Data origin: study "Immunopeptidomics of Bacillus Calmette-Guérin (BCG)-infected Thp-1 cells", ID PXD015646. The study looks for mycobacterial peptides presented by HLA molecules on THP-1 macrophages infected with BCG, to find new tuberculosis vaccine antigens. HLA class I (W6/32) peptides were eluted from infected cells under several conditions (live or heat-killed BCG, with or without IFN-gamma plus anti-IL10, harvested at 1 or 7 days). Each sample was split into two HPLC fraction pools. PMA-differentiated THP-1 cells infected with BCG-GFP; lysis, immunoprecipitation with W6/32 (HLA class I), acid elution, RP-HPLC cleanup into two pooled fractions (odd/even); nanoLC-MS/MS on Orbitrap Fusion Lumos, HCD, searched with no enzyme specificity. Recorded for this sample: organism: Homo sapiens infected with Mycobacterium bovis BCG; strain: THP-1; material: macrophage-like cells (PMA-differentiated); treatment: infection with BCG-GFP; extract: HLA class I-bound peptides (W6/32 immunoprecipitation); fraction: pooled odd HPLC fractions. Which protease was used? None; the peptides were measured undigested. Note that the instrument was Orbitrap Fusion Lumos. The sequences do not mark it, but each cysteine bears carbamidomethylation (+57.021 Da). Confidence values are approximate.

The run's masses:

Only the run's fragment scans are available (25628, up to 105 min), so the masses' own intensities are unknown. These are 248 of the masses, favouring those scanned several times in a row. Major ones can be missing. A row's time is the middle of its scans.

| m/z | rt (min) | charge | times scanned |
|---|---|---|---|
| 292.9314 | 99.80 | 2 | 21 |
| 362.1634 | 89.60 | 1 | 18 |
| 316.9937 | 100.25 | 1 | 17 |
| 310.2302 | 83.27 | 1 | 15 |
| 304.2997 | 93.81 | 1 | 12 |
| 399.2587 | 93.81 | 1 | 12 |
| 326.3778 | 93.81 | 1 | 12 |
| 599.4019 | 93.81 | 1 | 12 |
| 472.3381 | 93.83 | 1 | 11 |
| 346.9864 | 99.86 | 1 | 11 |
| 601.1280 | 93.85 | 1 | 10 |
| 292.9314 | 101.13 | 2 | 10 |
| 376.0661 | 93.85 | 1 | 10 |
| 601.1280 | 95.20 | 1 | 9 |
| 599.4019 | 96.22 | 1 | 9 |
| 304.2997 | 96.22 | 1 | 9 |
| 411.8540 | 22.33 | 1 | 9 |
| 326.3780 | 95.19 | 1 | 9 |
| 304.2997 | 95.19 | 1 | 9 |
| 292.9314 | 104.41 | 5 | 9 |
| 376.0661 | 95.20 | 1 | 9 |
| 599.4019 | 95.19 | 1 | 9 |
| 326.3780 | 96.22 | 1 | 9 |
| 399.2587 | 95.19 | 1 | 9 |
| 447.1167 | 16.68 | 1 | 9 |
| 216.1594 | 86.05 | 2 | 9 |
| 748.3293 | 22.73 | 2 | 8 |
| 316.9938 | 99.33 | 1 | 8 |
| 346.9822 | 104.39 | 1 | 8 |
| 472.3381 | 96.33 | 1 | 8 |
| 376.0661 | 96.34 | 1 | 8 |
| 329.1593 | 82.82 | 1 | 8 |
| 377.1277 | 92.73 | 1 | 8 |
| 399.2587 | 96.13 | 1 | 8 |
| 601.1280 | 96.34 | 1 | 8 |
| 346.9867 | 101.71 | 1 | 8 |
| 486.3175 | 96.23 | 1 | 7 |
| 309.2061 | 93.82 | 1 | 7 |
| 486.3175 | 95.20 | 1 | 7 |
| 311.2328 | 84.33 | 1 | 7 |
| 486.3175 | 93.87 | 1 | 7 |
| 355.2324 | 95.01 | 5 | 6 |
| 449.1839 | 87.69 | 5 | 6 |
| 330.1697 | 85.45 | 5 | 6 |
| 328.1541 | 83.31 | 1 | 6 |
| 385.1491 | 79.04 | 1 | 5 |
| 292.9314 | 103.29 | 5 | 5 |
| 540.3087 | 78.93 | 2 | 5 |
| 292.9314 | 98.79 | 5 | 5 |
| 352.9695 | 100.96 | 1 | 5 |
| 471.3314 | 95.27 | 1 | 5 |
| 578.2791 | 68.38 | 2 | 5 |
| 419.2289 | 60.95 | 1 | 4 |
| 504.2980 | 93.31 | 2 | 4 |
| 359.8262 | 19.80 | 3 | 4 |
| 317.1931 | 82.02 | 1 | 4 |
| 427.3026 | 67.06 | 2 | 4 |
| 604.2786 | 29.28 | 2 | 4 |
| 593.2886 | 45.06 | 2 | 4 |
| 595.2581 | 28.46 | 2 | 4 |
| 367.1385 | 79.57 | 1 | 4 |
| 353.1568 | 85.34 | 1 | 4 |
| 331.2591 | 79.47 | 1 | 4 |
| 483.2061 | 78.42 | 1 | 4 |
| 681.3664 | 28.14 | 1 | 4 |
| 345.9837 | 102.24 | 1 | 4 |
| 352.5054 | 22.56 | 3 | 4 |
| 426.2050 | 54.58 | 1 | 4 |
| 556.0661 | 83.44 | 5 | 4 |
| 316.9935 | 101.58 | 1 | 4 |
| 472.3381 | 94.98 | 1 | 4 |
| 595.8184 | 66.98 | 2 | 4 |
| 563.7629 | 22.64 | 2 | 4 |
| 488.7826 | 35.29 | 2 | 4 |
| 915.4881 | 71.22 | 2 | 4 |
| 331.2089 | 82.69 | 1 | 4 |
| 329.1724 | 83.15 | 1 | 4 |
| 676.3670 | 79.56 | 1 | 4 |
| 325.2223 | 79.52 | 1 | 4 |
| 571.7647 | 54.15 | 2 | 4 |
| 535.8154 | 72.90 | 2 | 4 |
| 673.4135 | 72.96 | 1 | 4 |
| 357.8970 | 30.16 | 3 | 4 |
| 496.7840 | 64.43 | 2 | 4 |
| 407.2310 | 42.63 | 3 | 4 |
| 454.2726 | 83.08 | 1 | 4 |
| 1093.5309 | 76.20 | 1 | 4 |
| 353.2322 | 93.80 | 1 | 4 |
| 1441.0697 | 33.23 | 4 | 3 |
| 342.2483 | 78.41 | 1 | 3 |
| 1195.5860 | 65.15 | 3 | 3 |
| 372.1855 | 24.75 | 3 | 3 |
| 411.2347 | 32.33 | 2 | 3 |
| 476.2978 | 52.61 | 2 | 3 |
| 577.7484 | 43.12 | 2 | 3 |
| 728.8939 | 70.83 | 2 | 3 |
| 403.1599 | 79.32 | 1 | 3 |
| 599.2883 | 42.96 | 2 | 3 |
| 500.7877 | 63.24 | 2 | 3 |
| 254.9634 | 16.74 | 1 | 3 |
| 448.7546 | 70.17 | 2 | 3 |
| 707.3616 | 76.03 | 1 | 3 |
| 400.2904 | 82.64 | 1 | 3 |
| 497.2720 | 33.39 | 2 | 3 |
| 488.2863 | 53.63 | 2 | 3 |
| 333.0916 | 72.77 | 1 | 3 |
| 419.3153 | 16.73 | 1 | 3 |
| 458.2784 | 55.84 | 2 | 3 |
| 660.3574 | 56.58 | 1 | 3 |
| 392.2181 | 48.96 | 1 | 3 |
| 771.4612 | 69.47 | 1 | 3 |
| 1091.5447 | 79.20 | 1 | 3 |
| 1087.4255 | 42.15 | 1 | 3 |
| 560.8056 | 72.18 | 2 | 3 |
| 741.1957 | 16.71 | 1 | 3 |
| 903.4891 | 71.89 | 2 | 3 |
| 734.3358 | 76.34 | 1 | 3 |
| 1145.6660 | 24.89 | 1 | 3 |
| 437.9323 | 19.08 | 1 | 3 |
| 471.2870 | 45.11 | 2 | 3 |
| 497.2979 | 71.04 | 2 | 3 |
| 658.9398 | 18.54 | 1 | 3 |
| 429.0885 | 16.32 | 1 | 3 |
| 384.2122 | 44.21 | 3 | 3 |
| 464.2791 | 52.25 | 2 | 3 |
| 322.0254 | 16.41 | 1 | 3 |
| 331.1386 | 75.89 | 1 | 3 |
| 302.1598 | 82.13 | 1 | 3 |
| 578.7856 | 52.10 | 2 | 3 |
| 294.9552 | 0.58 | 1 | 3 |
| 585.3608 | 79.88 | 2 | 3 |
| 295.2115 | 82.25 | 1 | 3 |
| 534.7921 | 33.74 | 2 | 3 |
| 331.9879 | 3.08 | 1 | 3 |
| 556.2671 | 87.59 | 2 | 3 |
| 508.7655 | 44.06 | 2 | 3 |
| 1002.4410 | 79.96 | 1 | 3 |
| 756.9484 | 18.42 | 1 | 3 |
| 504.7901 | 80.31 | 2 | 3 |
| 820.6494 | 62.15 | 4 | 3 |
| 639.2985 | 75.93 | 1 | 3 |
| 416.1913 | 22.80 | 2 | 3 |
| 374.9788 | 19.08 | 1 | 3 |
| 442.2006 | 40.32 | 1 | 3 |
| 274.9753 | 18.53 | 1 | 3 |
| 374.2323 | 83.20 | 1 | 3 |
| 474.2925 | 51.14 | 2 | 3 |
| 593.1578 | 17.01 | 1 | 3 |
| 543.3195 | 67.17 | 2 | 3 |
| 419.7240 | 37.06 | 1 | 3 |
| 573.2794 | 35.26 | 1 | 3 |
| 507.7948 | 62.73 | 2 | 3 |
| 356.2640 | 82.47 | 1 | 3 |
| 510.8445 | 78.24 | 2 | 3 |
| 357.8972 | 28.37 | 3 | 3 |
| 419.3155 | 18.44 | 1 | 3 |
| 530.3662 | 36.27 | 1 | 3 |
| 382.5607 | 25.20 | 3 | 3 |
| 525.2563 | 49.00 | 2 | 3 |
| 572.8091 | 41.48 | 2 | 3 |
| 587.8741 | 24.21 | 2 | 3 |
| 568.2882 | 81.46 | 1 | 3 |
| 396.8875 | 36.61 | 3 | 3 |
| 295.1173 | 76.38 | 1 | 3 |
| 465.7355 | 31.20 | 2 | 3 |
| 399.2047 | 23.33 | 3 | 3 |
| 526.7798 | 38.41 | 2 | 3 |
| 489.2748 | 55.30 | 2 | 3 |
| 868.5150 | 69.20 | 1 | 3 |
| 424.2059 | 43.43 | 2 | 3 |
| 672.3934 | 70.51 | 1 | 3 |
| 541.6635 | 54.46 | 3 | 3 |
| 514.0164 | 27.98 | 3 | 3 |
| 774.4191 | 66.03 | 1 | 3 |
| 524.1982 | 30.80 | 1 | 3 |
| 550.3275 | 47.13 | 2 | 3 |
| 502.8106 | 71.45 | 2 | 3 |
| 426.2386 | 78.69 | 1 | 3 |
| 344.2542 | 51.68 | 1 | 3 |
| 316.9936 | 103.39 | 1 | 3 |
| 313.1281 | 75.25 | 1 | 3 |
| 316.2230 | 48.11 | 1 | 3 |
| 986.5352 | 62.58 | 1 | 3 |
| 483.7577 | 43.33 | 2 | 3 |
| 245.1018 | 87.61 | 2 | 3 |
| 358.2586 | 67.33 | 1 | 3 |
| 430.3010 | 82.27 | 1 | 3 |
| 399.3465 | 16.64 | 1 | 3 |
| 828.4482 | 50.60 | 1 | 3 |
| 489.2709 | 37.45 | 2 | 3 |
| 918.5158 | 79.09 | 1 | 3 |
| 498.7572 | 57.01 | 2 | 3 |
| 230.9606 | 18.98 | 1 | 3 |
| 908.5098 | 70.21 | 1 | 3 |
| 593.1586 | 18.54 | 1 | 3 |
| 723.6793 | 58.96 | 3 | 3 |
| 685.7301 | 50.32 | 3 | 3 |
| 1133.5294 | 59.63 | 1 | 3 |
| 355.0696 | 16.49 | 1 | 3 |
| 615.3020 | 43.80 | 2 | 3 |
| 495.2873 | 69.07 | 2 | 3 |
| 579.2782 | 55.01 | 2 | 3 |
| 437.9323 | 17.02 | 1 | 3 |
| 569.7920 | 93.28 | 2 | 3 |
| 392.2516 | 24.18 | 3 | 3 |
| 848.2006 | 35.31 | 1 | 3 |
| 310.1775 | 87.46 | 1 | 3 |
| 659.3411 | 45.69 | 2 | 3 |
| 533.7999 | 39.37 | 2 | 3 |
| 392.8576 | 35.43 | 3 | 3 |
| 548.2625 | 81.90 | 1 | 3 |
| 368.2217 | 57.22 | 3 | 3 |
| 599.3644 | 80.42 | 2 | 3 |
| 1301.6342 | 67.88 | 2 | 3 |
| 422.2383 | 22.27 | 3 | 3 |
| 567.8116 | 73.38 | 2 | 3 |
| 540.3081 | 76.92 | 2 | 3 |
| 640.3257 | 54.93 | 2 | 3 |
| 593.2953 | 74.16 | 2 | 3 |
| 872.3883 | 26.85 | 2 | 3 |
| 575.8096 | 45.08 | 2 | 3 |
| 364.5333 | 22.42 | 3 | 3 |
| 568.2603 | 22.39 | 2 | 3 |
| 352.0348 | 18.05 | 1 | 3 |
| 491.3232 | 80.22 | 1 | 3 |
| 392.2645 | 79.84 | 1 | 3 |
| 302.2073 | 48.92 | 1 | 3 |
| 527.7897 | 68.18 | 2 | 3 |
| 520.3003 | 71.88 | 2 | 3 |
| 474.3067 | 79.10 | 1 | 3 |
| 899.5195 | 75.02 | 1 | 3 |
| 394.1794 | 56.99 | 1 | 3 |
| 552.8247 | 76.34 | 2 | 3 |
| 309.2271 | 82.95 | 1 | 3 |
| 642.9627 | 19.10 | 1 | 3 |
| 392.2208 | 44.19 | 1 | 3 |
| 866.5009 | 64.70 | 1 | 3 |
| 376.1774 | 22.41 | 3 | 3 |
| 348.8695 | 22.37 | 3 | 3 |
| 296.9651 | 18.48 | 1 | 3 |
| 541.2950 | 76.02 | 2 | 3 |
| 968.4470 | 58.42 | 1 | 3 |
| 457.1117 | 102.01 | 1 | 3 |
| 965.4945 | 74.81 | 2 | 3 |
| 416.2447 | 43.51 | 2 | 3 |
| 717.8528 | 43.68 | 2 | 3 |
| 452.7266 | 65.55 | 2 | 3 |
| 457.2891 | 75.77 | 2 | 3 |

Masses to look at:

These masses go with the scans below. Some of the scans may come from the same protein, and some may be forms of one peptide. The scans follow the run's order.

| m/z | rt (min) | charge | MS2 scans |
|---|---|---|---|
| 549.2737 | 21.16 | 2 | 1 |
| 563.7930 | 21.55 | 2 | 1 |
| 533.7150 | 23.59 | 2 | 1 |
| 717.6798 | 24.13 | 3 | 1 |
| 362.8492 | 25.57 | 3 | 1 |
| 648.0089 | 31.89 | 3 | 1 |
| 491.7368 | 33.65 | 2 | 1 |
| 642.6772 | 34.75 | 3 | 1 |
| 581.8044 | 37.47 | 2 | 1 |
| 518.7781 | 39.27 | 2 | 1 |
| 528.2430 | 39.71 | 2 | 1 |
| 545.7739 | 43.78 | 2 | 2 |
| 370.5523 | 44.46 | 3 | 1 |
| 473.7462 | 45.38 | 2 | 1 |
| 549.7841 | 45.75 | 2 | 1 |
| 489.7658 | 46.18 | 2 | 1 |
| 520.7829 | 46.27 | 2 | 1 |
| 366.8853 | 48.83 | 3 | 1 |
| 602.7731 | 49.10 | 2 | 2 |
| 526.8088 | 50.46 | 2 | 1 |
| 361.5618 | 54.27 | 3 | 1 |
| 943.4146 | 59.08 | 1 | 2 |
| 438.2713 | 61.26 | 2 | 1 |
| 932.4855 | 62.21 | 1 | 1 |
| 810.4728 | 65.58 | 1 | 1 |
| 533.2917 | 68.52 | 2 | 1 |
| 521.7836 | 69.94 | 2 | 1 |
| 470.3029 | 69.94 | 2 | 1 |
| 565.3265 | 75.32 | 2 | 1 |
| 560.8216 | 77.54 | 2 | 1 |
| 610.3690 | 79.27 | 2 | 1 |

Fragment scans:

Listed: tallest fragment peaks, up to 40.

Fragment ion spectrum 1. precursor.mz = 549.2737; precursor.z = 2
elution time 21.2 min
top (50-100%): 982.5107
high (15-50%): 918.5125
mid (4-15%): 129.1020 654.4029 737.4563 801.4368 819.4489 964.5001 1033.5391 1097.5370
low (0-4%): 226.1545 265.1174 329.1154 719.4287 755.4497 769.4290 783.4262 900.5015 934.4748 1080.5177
Assignment: DPRKGSKM[+15.9949]Y (90%)
Source protein: Sorting nexin-9 (SNX9, Q9Y5X1, Homo sapiens)
Ion assignments: y2 = 329.1154 | y8 = 982.5107 | b7 = 769.4290 | y2-CH4SO = 265.1174 | y8-CH4SO = 918.5125 | y8-H2O = 964.5001 | precursor = 1097.5370 | int. PRKGSK = 654.4029

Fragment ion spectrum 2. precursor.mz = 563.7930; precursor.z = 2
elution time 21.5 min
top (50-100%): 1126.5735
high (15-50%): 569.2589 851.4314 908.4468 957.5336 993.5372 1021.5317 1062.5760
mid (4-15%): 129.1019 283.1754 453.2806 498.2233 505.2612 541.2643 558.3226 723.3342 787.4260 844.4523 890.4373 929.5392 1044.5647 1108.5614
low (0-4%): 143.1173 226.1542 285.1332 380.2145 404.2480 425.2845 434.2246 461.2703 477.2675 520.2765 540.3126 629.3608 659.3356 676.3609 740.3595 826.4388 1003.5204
Assignment: GRM[+15.9949]HAPGKGLS (99%)
Source protein: Small ribosomal subunit protein uS15 (RPS13, P62277, Homo sapiens)
Ion assignments: y4 = 404.2480 | y5 = 461.2703 | y6 = 558.3226 | y7 = 629.3608 | b4 = 498.2233 | b5 = 569.2589 | b5(2+) = 285.1332 | b7 = 723.3342 | b8 = 851.4314 | b9 = 908.4468 | b10 = 1021.5317 | y6-H2O = 540.3126 | b4-CH4SO = 434.2246 | b5-CH4SO = 505.2612 | b7-CH4SO = 659.3356 | b8-CH4SO = 787.4260 | b9-CH4SO = 844.4523 | b9-H2O = 890.4373 | b10-CH4SO = 957.5336 | b10-H2O = 1003.5204 | a5 = 541.2643 | a10 = 993.5372 | precursor = 1126.5735 | int. PGK = 283.1754 | int. PGKGL = 453.2806

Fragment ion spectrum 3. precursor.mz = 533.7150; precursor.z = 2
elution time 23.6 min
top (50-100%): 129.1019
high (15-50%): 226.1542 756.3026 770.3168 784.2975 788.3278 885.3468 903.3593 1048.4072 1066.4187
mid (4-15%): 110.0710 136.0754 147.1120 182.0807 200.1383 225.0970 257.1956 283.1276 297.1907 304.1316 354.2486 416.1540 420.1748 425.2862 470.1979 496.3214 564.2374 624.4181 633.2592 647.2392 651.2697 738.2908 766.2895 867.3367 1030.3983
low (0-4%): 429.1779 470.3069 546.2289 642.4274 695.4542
Assignment: no peptide assigned

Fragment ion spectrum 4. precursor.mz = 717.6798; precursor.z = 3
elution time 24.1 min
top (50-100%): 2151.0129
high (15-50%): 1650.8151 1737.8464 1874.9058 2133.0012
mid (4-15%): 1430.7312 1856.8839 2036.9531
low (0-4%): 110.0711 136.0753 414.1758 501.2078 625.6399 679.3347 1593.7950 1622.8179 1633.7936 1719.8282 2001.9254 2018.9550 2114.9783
Assignment: [+42.0106]-AYHSGYGAHGSKHRARAAPD (90%)
Source protein: Protein YIF1A (YIF1A, O95070, Homo sapiens)
Ion assignments: y14 = 1430.7312 | y15 = 1593.7950 | y16 = 1650.8151 | y17 = 1737.8464 | y18 = 1874.9058 | y18(3+) = 625.6399 | b3 = 414.1758 | b4 = 501.2078 | y16-NH3 = 1633.7936 | y17-H2O = 1719.8282 | y18-H2O = 1856.8839 | precursor = 2151.0129 | imm(H) = 110.0711 | imm(Y) = 136.0753

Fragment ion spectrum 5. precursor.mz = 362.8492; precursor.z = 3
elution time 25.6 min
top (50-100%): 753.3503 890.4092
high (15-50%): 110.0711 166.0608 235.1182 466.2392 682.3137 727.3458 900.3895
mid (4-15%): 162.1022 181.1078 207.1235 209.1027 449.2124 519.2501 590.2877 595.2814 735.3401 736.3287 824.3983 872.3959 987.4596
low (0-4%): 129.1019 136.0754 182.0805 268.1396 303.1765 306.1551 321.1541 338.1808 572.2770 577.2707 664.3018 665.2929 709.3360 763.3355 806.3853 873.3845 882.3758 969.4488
Assignment: VPHASEQRY (99%)
Source protein: NBAS subunit of NRZ tethering complex (NBAS, A2RRP1, Homo sapiens)
Ion assignments: y1 = 182.0805 | y2 = 338.1808 | y3 = 466.2392 | y4 = 595.2814 | y5 = 682.3137 | y6 = 753.3503 | y7 = 890.4092 | y8 = 987.4596 | y2-NH3 = 321.1541 | y3-NH3 = 449.2124 | y4-H2O = 577.2707 | y5-H2O = 664.3018 | y5-NH3 = 665.2929 | y6-H2O = 735.3401 | y6-NH3 = 736.3287 | y7-H2O = 872.3959 | y7-NH3 = 873.3845 | y8-H2O = 969.4488 | int. HA-CO = 181.1078 | int. PH-CO = 207.1235 | int. HA = 209.1027 | int. PH = 235.1182 | int. PHA = 306.1551 | imm(H) = 110.0711 | imm(Y) = 136.0754

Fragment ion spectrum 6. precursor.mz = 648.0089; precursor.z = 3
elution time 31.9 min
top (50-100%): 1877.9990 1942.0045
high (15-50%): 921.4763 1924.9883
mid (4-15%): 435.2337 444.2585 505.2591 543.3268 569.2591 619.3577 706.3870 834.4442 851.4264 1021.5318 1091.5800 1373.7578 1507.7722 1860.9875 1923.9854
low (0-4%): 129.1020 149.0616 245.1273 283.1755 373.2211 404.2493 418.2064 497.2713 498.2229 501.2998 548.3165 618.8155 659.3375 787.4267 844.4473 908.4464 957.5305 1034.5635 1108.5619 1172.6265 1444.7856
Relative to scan 2, the neutral mass is about 815.43 Da heavier. Recurring here: scan 2's b4, b5, b8, b9 and b10. Moved by the same mass: scan 2's y6 to 1373.7578 (y13 here), y7 to 1444.7856 (y14 here).
Assignment: GRM[+15.9949]HAPGKGLSQSALPYR (99%)
Source protein: Small ribosomal subunit protein uS15 (RPS13, P62277, Homo sapiens)
Ion assignments: y3 = 435.2337 | y4 = 548.3165 | y5 = 619.3577 | y6 = 706.3870 | y7 = 834.4442 | y8 = 921.4763 | y9 = 1034.5635 | y10 = 1091.5800 | y13 = 1373.7578 | y14 = 1444.7856 | b4 = 498.2229 | b5 = 569.2591 | b8 = 851.4264 | b9 = 908.4464 | b10 = 1021.5318 | b11 = 1108.5619 | b12(2+) = 618.8155 | b15 = 1507.7722 | y3-NH3 = 418.2064 | b5-CH4SO = 505.2591 | b7-CH4SO = 659.3375 | b8-CH4SO = 787.4267 | b9-CH4SO = 844.4473 | b10-CH4SO = 957.5305 | b12-CH4SO = 1172.6265 | precursor = 1942.0045 | int. PGK = 283.1755

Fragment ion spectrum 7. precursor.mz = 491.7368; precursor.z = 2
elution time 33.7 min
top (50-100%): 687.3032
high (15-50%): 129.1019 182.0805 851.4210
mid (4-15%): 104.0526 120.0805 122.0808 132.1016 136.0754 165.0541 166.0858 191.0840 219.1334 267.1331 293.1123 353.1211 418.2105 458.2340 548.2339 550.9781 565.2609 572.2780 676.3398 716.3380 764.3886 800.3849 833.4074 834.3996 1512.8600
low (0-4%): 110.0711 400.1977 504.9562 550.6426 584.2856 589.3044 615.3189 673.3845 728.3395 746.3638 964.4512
Assignment: MSKAPSNTF (99%)
Source protein: Serine/threonine-protein kinase SMG1 (SMG1, Q96Q15, Homo sapiens)
Ion assignments: y1 = 166.0858 | y2 = 267.1331 | y5 = 565.2609 | y7 = 764.3886 | y8 = 851.4210 | b4 = 418.2105 | b7 = 716.3380 | y5-NH3 = 548.2339 | y8-H2O = 833.4074 | y8-NH3 = 834.3996 | b4-H2O = 400.1977 | b6-H2O = 584.2856 | a2 = 191.0840 | imm(M) = 104.0526 | imm(F) = 120.0805

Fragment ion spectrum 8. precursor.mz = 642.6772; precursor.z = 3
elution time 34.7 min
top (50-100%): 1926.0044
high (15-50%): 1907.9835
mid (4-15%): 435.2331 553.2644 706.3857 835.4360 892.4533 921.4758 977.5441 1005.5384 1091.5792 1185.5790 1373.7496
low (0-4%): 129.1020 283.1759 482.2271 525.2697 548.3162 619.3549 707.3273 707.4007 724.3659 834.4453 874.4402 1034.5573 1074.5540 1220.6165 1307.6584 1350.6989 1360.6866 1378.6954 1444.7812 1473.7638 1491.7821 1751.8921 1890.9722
Against scan 6, this peptide measures about 16.00 Da lighter. The peaks in common include scan 6's y5, y6, y7, y8, y9, y10, y13 and y14. Moved by the same mass: that scan's b4 to 482.2271, b5 to 553.2644, b8 to 835.4360, b9 to 892.4533, b10 to 1005.5384.
Assignment: GRMHAPGKGLSQSALPYR (99%)
Source protein: Small ribosomal subunit protein uS15 (RPS13, P62277, Homo sapiens)
Ion assignments: y3 = 435.2331 | y4 = 548.3162 | y5 = 619.3549 | y6 = 706.3857 | y7 = 834.4453 | y8 = 921.4758 | y9 = 1034.5573 | y10 = 1091.5792 | y13 = 1373.7496 | y14 = 1444.7812 | b4 = 482.2271 | b5 = 553.2644 | b8 = 835.4360 | b9 = 892.4533 | b10 = 1005.5384 | b12 = 1220.6165 | b13 = 1307.6584 | b14 = 1378.6954 | b15 = 1491.7821 | b17 = 1751.8921 | b9-H2O = 874.4402 | b11-H2O = 1074.5540 | b14-H2O = 1360.6866 | b15-H2O = 1473.7638 | a5 = 525.2697 | a10 = 977.5441 | a14 = 1350.6989 | precursor = 1926.0044 | int. PGK = 283.1759

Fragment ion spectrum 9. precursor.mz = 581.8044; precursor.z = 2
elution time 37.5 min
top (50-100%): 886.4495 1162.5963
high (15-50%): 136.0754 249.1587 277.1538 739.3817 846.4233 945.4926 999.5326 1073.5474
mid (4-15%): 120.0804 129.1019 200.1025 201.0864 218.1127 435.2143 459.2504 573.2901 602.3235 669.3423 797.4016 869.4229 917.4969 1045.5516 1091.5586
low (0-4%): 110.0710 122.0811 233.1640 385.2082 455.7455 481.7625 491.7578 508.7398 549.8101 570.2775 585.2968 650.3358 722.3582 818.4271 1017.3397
Assignment: YLFHREVQA (99%)
Source protein: Protein BANP (BANP, Q8N9N5, Homo sapiens)
Ion assignments: y2 = 218.1127 | y5 = 602.3235 | y6 = 739.3817 | y7 = 886.4495 | y8 = 999.5326 | b2 = 277.1538 | b6 = 846.4233 | b7 = 945.4926 | b8 = 1073.5474 | y2-H2O = 200.1025 | y2-NH3 = 201.0864 | y5-NH3 = 585.2968 | y6-NH3 = 722.3582 | y7-NH3 = 869.4229 | y7-NH3(2+) = 435.2143 | y8-NH3(2+) = 491.7578 | a2 = 249.1587 | a6 = 818.4271 | a7 = 917.4969 | a8 = 1045.5516 | precursor-NH3(2+) = 573.2901 | precursor = 1162.5963 | int. FHRE = 570.2775 | imm(H) = 110.0710 | imm(F) = 120.0804 | imm(Y) = 136.0754

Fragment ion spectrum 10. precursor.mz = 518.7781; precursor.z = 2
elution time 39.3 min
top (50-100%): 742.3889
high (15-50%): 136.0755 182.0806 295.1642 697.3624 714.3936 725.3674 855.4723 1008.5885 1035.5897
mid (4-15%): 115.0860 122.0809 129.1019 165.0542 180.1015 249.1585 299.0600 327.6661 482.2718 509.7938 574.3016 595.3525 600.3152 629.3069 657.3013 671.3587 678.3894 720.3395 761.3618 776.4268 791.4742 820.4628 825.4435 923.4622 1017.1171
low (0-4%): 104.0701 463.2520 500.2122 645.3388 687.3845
Assignment: IM[+15.9949]KANPALY (99%)
Source protein: Pre-mRNA-processing-splicing factor 8 (PRPF8, Q6P2Q9, Homo sapiens)
Ion assignments: y1 = 182.0806 | y2 = 295.1642 | y4 = 463.2520 | y7 = 776.4268 | y8 = 923.4622 | b5 = 574.3016 | b6 = 671.3587 | b7 = 742.3889 | b8 = 855.4723 | b6-NH3(2+) = 327.6661 | b7-CH4SO = 678.3894 | b7-NH3 = 725.3674 | b8-CH4SO = 791.4742 | a7 = 714.3936 | imm(Y) = 136.0755

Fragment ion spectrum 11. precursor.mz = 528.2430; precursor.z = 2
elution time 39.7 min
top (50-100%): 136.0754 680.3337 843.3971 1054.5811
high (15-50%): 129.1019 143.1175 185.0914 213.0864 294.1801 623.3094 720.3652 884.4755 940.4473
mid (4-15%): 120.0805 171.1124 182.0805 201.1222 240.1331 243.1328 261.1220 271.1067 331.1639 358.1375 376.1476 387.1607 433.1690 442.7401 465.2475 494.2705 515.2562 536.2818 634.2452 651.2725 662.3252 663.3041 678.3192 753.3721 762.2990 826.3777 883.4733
Assignment: DPYGSGGQKF (99%)
Source protein: Splicing factor, proline- and glutamine-rich (SFPQ, P23246, Homo sapiens)
Ion assignments: y2 = 294.1801 | y5 = 536.2818 | y6 = 623.3094 | y7 = 680.3337 | y8 = 843.3971 | y9 = 940.4473 | b2 = 213.0864 | b3 = 376.1476 | b4 = 433.1690 | b7 = 634.2452 | b8 = 762.2990 | y7-H2O = 662.3252 | y7-NH3 = 663.3041 | y8-NH3 = 826.3777 | b3-H2O = 358.1375 | a2 = 185.0914 | int. PY = 261.1220 | imm(F) = 120.0805 | imm(Y) = 136.0754

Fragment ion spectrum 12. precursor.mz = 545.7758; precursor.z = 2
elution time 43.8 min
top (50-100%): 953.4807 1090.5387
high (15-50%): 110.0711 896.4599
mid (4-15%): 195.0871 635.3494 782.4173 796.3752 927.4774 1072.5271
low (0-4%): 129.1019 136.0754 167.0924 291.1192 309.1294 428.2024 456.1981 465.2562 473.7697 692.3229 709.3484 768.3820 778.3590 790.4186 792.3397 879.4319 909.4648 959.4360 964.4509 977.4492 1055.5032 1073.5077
Assignment: HGNFPRLSY (99%)
Source protein: Helicase-like transcription factor (HLTF, Q14527, Homo sapiens)
Ion assignments: y5 = 635.3494 | y6 = 782.4173 | y7 = 896.4599 | y8 = 953.4807 | b2 = 195.0871 | b3 = 309.1294 | b4 = 456.1981 | b6 = 709.3484 | b8 = 909.4648 | y7-NH3 = 879.4319 | b3-H2O = 291.1192 | b6-NH3 = 692.3229 | a2 = 167.0924 | a4 = 428.2024 | precursor = 1090.5387 | imm(H) = 110.0711 | imm(Y) = 136.0754

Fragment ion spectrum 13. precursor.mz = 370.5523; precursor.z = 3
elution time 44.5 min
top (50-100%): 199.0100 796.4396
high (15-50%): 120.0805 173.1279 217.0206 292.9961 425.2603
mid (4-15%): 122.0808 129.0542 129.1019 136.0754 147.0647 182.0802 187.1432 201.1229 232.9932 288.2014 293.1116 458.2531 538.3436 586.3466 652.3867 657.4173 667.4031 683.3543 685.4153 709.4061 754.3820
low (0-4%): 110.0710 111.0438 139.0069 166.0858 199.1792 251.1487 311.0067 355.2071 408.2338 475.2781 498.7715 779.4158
Assignment: SLISGNLHRI (99%)
Source protein: F-box/WD repeat-containing protein 5 (FBXW5, Q969U6, Homo sapiens)
Ion assignments: y2 = 288.2014 | y3 = 425.2603 | y4 = 538.3436 | y5 = 652.3867 | y6 = 709.4061 | y6(2+) = 355.2071 | y7 = 796.4396 | b2 = 201.1229 | y3-NH3 = 408.2338 | y7-NH3 = 779.4158 | a2 = 173.1279 | imm(H) = 110.0710

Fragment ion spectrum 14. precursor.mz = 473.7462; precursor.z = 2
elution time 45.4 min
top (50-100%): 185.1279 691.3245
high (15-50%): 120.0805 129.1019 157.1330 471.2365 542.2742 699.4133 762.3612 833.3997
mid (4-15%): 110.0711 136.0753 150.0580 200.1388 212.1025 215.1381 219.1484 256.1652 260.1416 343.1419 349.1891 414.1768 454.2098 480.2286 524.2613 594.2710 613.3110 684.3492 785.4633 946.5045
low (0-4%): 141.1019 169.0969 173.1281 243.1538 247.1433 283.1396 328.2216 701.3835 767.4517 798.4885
Assignment: IAAPNMKAM (99%)
Source protein: Structural maintenance of chromosomes protein 1A (SMC1A, Q14683, Homo sapiens)
Ion assignments: y1 = 150.0580 | y3 = 349.1891 | y4 = 480.2286 | y5 = 594.2710 | y6 = 691.3245 | y7 = 762.3612 | y8 = 833.3997 | b2 = 185.1279 | b3 = 256.1652 | a2 = 157.1330 | int. AP-CO = 141.1019 | int. AP = 169.0969 | int. KA = 200.1388 | int. PN = 212.1025 | int. MK = 260.1416 | int. APN = 283.1396 | int. PNM = 343.1419 | int. APNM = 414.1768 | int. PNMK = 471.2365 | int. PNMKA = 542.2742

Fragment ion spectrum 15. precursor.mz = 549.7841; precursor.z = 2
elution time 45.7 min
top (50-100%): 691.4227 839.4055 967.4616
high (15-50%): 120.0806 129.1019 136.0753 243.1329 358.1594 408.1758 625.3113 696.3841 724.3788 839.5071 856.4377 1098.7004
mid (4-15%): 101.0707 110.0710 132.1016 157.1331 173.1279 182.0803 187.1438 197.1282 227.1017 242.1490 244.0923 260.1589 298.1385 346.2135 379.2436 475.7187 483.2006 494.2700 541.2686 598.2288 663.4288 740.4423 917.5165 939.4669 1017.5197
Assignment: KLHDMVDQL (99%)
Source protein: NBAS subunit of NRZ tethering complex (NBAS, A2RRP1, Homo sapiens)
Ion assignments: y1 = 132.1016 | y2 = 260.1589 | b3 = 379.2436 | b4 = 494.2700 | b5 = 625.3113 | b6 = 724.3788 | b7 = 839.4055 | b8 = 967.4616 | y2-H2O = 242.1490 | y2-NH3 = 243.1329 | y3-NH3 = 358.1594 | b8-NH3(2+) = 475.7187 | a6 = 696.3841 | a8 = 939.4669 | precursor-NH3(2+) = 541.2686 | int. DQ = 244.0923 | int. HDMV = 483.2006 | imm(Q) = 101.0707 | imm(H) = 110.0710

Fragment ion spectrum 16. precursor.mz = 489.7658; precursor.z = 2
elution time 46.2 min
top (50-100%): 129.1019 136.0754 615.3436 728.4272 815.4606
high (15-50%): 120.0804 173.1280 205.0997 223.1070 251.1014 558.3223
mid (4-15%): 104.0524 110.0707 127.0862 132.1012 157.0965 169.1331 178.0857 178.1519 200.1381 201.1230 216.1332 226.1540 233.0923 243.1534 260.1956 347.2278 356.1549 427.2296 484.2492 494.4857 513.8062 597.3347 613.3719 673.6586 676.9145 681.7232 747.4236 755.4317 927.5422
Assignment: YSIGPNSKL (99%)
Source protein: Ubiquitin-like protein 4A (UBL4A, P11441, Homo sapiens)
Ion assignments: y1 = 132.1012 | y2 = 260.1956 | y3 = 347.2278 | y5 = 558.3223 | y6 = 615.3436 | y7 = 728.4272 | y8 = 815.4606 | b2 = 251.1014 | y6-H2O = 597.3347 | b2-H2O = 233.0923 | a2 = 223.1070 | int. SI-CO = 173.1280 | int. SI = 201.1230 | int. SK = 216.1332 | int. GPNS = 356.1549 | int. PNSK = 427.2296 | imm(Y) = 136.0754

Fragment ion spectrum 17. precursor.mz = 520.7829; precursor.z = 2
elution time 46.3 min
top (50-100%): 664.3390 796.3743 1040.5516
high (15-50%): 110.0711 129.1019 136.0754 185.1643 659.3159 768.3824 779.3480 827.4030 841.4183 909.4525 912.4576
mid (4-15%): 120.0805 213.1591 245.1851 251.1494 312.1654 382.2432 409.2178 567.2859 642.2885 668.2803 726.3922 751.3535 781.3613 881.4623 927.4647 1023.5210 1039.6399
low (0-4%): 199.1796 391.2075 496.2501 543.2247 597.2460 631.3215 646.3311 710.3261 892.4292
Assignment: KADMNVHLL (99%)
Source protein: Protein phosphatase Slingshot homolog 2 (SSH2, Q76I76, Homo sapiens)
Ion assignments: y2 = 245.1851 | y3 = 382.2432 | y6 = 726.3922 | y7 = 841.4183 | y8 = 912.4576 | b6 = 659.3159 | b7 = 796.3743 | b8 = 909.4525 | b5-NH3 = 543.2247 | b6-NH3 = 642.2885 | b7-NH3 = 779.3480 | b8-NH3 = 892.4292 | a6 = 631.3215 | a7 = 768.3824 | a8 = 881.4623 | precursor = 1040.5516 | int. HL = 251.1494 | imm(H) = 110.0711

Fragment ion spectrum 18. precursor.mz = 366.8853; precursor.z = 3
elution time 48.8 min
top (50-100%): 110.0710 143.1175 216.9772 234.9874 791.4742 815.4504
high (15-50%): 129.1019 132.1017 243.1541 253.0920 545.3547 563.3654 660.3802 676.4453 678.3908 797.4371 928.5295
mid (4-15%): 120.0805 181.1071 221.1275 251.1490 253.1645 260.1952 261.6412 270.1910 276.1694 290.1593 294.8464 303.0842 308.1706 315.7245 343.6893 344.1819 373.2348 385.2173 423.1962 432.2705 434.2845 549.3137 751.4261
Assignment: GLHDLRFKI (99%)
Source protein: Multidrug resistance-associated protein 1 (ABCC1, P33527, Homo sapiens)
Ion assignments: y1 = 132.1017 | y2 = 260.1952 | y4 = 563.3654 | y5 = 676.4453 | y6 = 791.4742 | y7 = 928.5295 | b3 = 308.1706 | b4 = 423.1962 | y4-H2O = 545.3547 | b3-H2O = 290.1593 | a2 = 143.1175 | int. LH = 251.1490 | int. HD = 253.0920 | int. LR = 270.1910 | int. FK = 276.1694 | int. DLR = 385.2173 | int. RFK = 432.2705 | imm(H) = 110.0710 | imm(F) = 120.0805

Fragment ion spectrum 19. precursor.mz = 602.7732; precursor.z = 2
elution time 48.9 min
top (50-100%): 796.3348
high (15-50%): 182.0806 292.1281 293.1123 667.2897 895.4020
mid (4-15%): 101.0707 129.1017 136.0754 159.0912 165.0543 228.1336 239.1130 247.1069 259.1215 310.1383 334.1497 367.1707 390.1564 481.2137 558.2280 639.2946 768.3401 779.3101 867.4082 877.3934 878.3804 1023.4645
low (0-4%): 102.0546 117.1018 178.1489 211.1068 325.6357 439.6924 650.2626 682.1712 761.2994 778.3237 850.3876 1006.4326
Assignment: THQNWEVQY (99%)
Source protein: Protein YIF1A (YIF1A, O95070, Homo sapiens)
Ion assignments: y1 = 182.0806 | y2 = 310.1383 | b2 = 239.1130 | b3 = 367.1707 | b4 = 481.2137 | b5 = 667.2897 | b5(2+) = 334.1497 | b6 = 796.3348 | b7 = 895.4020 | b8 = 1023.4645 | y2-H2O = 292.1281 | y2-NH3 = 293.1123 | b5-NH3 = 650.2626 | b5-NH3(2+) = 325.6357 | b6-H2O = 778.3237 | b6-NH3 = 779.3101 | b6-NH3(2+) = 390.1564 | b7-H2O = 877.3934 | b7-NH3 = 878.3804 | b7-NH3(2+) = 439.6924 | b8-NH3 = 1006.4326 | a5 = 639.2946 | a6 = 768.3401 | a7 = 867.4082 | int. VQ = 228.1336 | int. QNWE = 558.2280 | imm(Q) = 101.0707 | imm(E) = 102.0546 | imm(Y) = 136.0754 | imm(W) = 159.0912

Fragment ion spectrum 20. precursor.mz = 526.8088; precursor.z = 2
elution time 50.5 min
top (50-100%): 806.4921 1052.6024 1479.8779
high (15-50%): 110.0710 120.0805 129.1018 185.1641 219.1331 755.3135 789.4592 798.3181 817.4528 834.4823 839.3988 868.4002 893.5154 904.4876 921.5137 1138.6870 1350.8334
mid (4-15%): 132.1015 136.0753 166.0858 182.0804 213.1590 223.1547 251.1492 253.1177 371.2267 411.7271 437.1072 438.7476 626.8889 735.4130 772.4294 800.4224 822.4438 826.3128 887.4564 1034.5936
Assignment: HLKLENVSL (95%)
Source protein: Golgin subfamily A member 3 (GOLGA3, Q08378, Homo sapiens)
Ion assignments: y1 = 132.1015 | y2 = 219.1331 | b2 = 251.1492 | b6 = 735.4130 | b7 = 834.4823 | b8 = 921.5137 | b7-NH3 = 817.4528 | b8-NH3 = 904.4876 | a2 = 223.1547 | a8 = 893.5154 | precursor = 1052.6024 | int. KLE = 371.2267 | imm(H) = 110.0710

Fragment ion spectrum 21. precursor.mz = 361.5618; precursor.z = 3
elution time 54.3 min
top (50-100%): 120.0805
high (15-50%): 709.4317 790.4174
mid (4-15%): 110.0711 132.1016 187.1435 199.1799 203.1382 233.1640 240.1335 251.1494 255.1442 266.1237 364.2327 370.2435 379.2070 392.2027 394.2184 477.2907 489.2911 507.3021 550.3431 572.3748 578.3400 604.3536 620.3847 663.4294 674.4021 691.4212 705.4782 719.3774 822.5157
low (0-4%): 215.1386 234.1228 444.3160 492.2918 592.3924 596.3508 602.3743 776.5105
Assignment: FLLHQKIAL (99%)
Source protein: Protein ABHD15 (ABHD15, Q6UXT9, Homo sapiens)
Ion assignments: y1 = 132.1016 | y2 = 203.1382 | y4 = 444.3160 | y5 = 572.3748 | y6 = 709.4317 | y7 = 822.5157 | a2 = 233.1640 | int. LH = 251.1494 | int. HQ = 266.1237 | int. LLH = 364.2327 | int. QKI = 370.2435 | int. LHQ = 379.2070 | int. HQK = 394.2184 | int. LLHQ = 492.2918 | int. LHQK = 507.3021 | imm(H) = 110.0711 | imm(F) = 120.0805

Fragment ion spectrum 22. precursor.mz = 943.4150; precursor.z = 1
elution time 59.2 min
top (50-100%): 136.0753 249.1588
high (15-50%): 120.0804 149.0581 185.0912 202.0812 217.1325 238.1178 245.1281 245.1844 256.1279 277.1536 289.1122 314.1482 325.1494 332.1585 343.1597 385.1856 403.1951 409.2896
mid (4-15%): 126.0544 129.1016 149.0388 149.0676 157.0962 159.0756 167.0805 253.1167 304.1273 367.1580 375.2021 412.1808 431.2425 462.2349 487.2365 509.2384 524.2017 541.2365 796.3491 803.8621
Assignment: FPSASSNSF (99%)
Source protein: C3a anaphylatoxin chemotactic receptor (C3AR1, Q16581, Homo sapiens)
Ion assignments: y2 = 253.1167 | y3 = 367.1580 | y8 = 796.3491 | b2 = 245.1281 | b3 = 332.1585 | b4 = 403.1951 | b4-H2O = 385.1856 | a2 = 217.1325 | a4 = 375.2021 | int. PSA-H2O = 238.1178 | int. PSA = 256.1279 | int. SSN = 289.1122 | int. PSAS = 343.1597 | imm(F) = 120.0804

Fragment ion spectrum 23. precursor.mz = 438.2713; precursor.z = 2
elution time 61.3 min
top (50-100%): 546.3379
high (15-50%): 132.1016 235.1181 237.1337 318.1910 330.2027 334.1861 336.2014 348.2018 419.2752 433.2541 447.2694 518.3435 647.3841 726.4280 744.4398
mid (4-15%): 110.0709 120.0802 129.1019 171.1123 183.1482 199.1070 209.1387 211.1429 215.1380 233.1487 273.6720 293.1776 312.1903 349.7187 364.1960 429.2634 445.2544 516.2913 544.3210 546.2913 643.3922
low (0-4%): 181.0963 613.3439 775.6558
Assignment: LPHVVPTL (99%)
Source protein: Dynein axonemal assembly factor 5 (DNAAF5, Q86Y56, Homo sapiens)
Ion assignments: y1 = 132.1016 | y2 = 233.1487 | y3 = 330.2027 | y4 = 429.2634 | b2 = 211.1429 | b3 = 348.2018 | b4 = 447.2694 | b5 = 546.3379 | b5(2+) = 273.6720 | b6 = 643.3922 | b7 = 744.4398 | y2-H2O = 215.1380 | y3-H2O = 312.1903 | y6-H2O = 647.3841 | b7-H2O = 726.4280 | a2 = 183.1482 | a4 = 419.2752 | a5 = 518.3435 | int. PT-CO = 171.1123 | int. PT-H2O = 181.0963 | int. PT = 199.1070 | int. HV-CO = 209.1387 | int. PH = 235.1181 | int. HV = 237.1337 | int. PHV = 334.1861 | int. HVV = 336.2014 | int. PHVV = 433.2541 | imm(H) = 110.0709

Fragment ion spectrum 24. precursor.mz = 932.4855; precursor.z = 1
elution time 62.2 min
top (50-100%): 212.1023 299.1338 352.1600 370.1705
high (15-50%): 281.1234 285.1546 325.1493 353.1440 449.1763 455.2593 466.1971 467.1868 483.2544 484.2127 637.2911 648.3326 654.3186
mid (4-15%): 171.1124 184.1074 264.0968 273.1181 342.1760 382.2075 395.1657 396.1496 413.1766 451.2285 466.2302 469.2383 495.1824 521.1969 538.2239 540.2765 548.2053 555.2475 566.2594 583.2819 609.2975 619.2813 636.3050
Assignment: VANPNSAIF (90%) or VANPSNAIF (10%)
Two adjacent residues could be the other way round.
Source protein: Eukaryotic translation initiation factor 4H (EIF4H, Q15056, Homo sapiens)
Ion assignments (best match): y6 = 648.3326 | b2 = 171.1124 | b3 = 285.1546 | b4 = 382.2075 | b6 = 583.2819 | b7 = 654.3186 | b6-NH3 = 566.2594 | b7-H2O = 636.3050 | b7-NH3 = 637.2911

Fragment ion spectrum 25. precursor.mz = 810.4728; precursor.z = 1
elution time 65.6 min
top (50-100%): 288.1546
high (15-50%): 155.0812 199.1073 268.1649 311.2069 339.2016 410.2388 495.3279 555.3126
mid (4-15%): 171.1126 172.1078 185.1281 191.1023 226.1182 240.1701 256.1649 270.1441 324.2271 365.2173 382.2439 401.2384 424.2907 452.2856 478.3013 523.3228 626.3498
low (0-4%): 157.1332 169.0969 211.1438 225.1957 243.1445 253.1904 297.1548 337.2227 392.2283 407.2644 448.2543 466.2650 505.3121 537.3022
Assignment: ALAPGLPTA (99%)
Source protein: Neudesin (NENF, Q9UMX5, Homo sapiens)
Ion assignments: y2 = 191.1023 | y3 = 288.1546 | y4 = 401.2384 | y6 = 555.3126 | y7 = 626.3498 | b2 = 185.1281 | b3 = 256.1649 | b5 = 410.2388 | b6 = 523.3228 | y3-H2O = 270.1441 | y6-H2O = 537.3022 | b5-H2O = 392.2283 | b6-H2O = 505.3121 | a2 = 157.1332 | a5 = 382.2439 | a6 = 495.3279 | int. PG = 155.0812 | int. AP = 169.0969 | int. GL = 171.1126 | int. PT = 199.1073 | int. LP = 211.1438 | int. APG = 226.1182 | int. PGL = 268.1649 | int. LAPG = 339.2016 | int. PGLP = 365.2173 | int. PGLPT = 466.2650

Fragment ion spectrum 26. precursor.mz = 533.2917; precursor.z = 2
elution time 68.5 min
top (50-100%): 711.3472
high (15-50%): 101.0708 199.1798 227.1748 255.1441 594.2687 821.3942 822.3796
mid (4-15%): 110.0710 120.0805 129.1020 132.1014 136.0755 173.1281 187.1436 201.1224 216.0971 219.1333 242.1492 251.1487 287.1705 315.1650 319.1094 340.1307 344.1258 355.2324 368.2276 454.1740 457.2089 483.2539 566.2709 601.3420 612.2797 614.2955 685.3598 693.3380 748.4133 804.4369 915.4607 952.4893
Assignment: ILQPMDIHV (99%)
Source protein: Intermembrane lipid transfer protein VPS13C (VPS13C, Q709C8, Homo sapiens)
Ion assignments: y2 = 255.1441 | y3 = 368.2276 | y4 = 483.2539 | y5 = 614.2955 | y6 = 711.3472 | y8 = 952.4893 | b2 = 227.1748 | b3 = 355.2324 | y6-H2O = 693.3380 | y7-H2O = 821.3942 | y7-NH3 = 822.3796 | a2 = 199.1798 | int. LQ = 242.1492 | int. IH = 251.1487 | int. PMD = 344.1258 | int. PMDI = 457.2089 | int. PMDIH = 594.2687 | imm(Q) = 101.0708 | imm(H) = 110.0710

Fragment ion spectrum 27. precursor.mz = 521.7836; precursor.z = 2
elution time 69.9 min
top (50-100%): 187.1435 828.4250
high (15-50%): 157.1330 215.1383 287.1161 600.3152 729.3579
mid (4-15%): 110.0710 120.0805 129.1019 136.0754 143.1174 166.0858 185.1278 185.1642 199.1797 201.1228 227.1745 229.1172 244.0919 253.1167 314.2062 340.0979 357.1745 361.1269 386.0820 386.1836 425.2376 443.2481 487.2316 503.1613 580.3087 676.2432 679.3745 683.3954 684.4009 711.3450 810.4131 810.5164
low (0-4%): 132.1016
Assignment: TLVELTVHM (99%)
Source protein: Teashirt homolog 1 (TSHZ1, Q6ZSZ6, Homo sapiens) (or a close relative)
Ion assignments: y2 = 287.1161 | y3 = 386.1836 | y4 = 487.2316 | y5 = 600.3152 | y6 = 729.3579 | y7 = 828.4250 | b2 = 215.1383 | b3 = 314.2062 | b4 = 443.2481 | y6-H2O = 711.3450 | y7-H2O = 810.4131 | b4-H2O = 425.2376 | a2 = 187.1435 | int. TV = 201.1228 | int. VE = 229.1172 | imm(H) = 110.0710

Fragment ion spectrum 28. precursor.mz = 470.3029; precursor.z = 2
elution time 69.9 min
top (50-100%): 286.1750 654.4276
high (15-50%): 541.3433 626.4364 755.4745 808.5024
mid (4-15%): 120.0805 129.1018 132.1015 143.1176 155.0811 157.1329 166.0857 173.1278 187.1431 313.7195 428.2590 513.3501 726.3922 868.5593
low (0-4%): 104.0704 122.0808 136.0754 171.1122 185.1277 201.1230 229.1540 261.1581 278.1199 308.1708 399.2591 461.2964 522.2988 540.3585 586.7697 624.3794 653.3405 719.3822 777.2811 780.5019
Assignment: ALSRLLPGL (99%)
Source protein: Dynein axonemal assembly factor 5 (DNAAF5, Q86Y56, Homo sapiens)
Ion assignments: y1 = 132.1015 | y3 = 286.1750 | y4 = 399.2591 | y7 = 755.4745 | y8 = 868.5593 | b2 = 185.1277 | b4 = 428.2590 | b5 = 541.3433 | b6 = 654.4276 | b8 = 808.5024 | y2-H2O = 171.1122 | a2 = 157.1329 | a5 = 513.3501 | a6 = 626.4364 | a8 = 780.5019 | precursor-H2O(2+) = 461.2964 | int. PG = 155.0811 | int. LS-CO = 173.1278 | int. LS = 201.1230

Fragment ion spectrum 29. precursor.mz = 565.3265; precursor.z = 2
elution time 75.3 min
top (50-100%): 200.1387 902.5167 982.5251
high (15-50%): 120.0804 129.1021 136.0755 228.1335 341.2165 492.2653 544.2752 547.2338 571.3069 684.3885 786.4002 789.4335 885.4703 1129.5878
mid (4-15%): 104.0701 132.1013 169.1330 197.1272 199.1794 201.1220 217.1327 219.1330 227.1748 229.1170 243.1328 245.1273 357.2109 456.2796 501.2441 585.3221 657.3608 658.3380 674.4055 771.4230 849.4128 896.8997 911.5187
Assignment: NLLDVEKVSL (99%)
Source protein: tRNA (guanosine(18)-2'-O)-methyltransferase TARBP1 (TARBP1, Q13395, Homo sapiens)
Ion assignments: y1 = 132.1013 | y2 = 219.1330 | y6 = 674.4055 | y7 = 789.4335 | y8 = 902.5167 | b2 = 228.1335 | b3 = 341.2165 | b8 = 911.5187 | y2-H2O = 201.1220 | y7-H2O = 771.4230 | a2 = 200.1387 | int. VEK = 357.2109 | int. VEKV = 456.2796
Another precursor seems to contribute: FPVEIKSFY [z=2] - b2 = 245.1273 | y4 = 544.2752 | y5 = 657.3608 | y6 = 786.4002 | y7 = 885.4703 | y8 = 982.5251

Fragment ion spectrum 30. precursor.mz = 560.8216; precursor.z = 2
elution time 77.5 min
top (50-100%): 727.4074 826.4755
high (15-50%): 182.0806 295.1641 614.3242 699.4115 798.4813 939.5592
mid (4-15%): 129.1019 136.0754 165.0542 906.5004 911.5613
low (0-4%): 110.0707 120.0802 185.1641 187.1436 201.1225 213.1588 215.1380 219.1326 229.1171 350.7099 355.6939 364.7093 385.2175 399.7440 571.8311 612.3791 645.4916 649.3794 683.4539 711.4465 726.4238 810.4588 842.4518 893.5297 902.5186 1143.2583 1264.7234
Assignment: DLRTQLVLY (99%)
Source protein: FH1/FH2 domain-containing protein 1 (FHOD1, Q9Y613, Homo sapiens)
Ion assignments: y1 = 182.0806 | y2 = 295.1641 | b2 = 229.1171 | b3 = 385.2175 | b5 = 614.3242 | b6 = 727.4074 | b7 = 826.4755 | b8 = 939.5592 | b6-NH3(2+) = 355.6939 | a2 = 201.1225 | a6 = 699.4115 | a7 = 798.4813 | a8 = 911.5613 | int. LV-CO = 185.1641 | int. LV = 213.1588 | imm(Y) = 136.0754

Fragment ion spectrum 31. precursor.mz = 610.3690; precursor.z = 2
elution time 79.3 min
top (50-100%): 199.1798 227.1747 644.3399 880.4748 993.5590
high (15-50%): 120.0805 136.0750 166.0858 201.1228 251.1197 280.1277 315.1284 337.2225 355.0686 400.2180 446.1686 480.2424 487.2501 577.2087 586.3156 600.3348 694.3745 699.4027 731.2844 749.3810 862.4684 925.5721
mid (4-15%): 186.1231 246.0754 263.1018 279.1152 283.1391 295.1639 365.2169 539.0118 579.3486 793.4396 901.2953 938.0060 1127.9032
Assignment: ILISVDGKVYL (99%)
Source protein: STE20-related kinase adapter protein alpha (STRADA, Q7RTN6, Homo sapiens)
Ion assignments: y2 = 295.1639 | y5 = 579.3486 | y6 = 694.3745 | y7 = 793.4396 | y8 = 880.4748 | y9 = 993.5590 | b2 = 227.1747 | b9 = 925.5721 | y8-H2O = 862.4684 | a2 = 199.1798 | int. GK = 186.1231 | int. IS = 201.1228 | int. VDGK = 400.2180 | imm(Y) = 136.0750

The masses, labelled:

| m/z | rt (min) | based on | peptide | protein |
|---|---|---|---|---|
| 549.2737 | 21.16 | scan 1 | DPRKGSKM[+15.9949]Y | SNX9 |
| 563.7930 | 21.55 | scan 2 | GRM[+15.9949]HAPGKGLS | RPS13 |
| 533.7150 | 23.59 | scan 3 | unassigned | - |
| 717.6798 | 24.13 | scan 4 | [+42.0106]-AYHSGYGAHGSKHRARAAPD | YIF1A |
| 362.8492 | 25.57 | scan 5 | VPHASEQRY | NBAS |
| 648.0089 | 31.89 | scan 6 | GRM[+15.9949]HAPGKGLSQSALPYR | RPS13 |
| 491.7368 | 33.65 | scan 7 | MSKAPSNTF | SMG1 |
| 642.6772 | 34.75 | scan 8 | GRMHAPGKGLSQSALPYR | RPS13 |
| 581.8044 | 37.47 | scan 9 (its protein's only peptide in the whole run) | YLFHREVQA | BANP (rests on one peptide) |
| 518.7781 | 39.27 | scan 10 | IM[+15.9949]KANPALY | PRPF8 |
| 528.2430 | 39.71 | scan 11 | DPYGSGGQKF | SFPQ |
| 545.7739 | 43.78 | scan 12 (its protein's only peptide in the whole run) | HGNFPRLSY | HLTF (rests on one peptide) |
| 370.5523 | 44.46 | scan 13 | SLISGNLHRI | FBXW5 |
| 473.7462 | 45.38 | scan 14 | IAAPNMKAM | SMC1A |
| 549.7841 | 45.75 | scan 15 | KLHDMVDQL | NBAS |
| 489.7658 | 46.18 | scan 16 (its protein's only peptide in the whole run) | YSIGPNSKL | UBL4A (rests on one peptide) |
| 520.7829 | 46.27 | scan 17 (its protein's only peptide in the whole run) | KADMNVHLL | SSH2 (rests on one peptide) |
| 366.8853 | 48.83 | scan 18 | GLHDLRFKI | ABCC1 |
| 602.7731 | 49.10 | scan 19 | THQNWEVQY | YIF1A |
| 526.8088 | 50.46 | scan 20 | HLKLENVSL | GOLGA3 |
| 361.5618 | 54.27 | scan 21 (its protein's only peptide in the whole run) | FLLHQKIAL | ABHD15 (rests on one peptide) |
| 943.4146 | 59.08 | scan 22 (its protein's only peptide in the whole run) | FPSASSNSF | C3AR1 (rests on one peptide) |
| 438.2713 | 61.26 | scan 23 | LPHVVPTL | DNAAF5 |
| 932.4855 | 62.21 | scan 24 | VANPNSAIF | EIF4H |
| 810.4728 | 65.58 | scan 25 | ALAPGLPTA | NENF |
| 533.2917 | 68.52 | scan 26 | ILQPMDIHV | VPS13C |
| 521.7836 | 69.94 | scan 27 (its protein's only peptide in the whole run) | TLVELTVHM | TSHZ1 (or a close relative) (rests on one peptide) |
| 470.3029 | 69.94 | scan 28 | ALSRLLPGL | DNAAF5 |
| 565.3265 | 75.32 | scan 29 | NLLDVEKVSL | TARBP1 |
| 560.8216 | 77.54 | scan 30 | DLRTQLVLY | FHOD1 |
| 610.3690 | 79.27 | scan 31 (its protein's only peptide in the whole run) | ILISVDGKVYL | STRADA (rests on one peptide) |

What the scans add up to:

- Scans 2, 6 and 8: 2 peptides of Small ribosomal subunit protein uS15 (RPS13, P62277, Homo sapiens). These scans cover residues 2-19 of its 151 residues.
- Scans 4 and 19: 2 peptides of Protein YIF1A (YIF1A, O95070, Homo sapiens). These scans cover residues 2-21 and 114-122 of its 293 residues.
- Scans 5 and 15: 2 peptides of NBAS subunit of NRZ tethering complex (NBAS, A2RRP1, Homo sapiens). These scans cover residues 704-712 and 1032-1040 of its 2371 residues.
- Scans 23 and 28: 2 peptides of Dynein axonemal assembly factor 5 (DNAAF5, Q86Y56, Homo sapiens). These scans cover residues 30-38 and 602-609 of its 855 residues.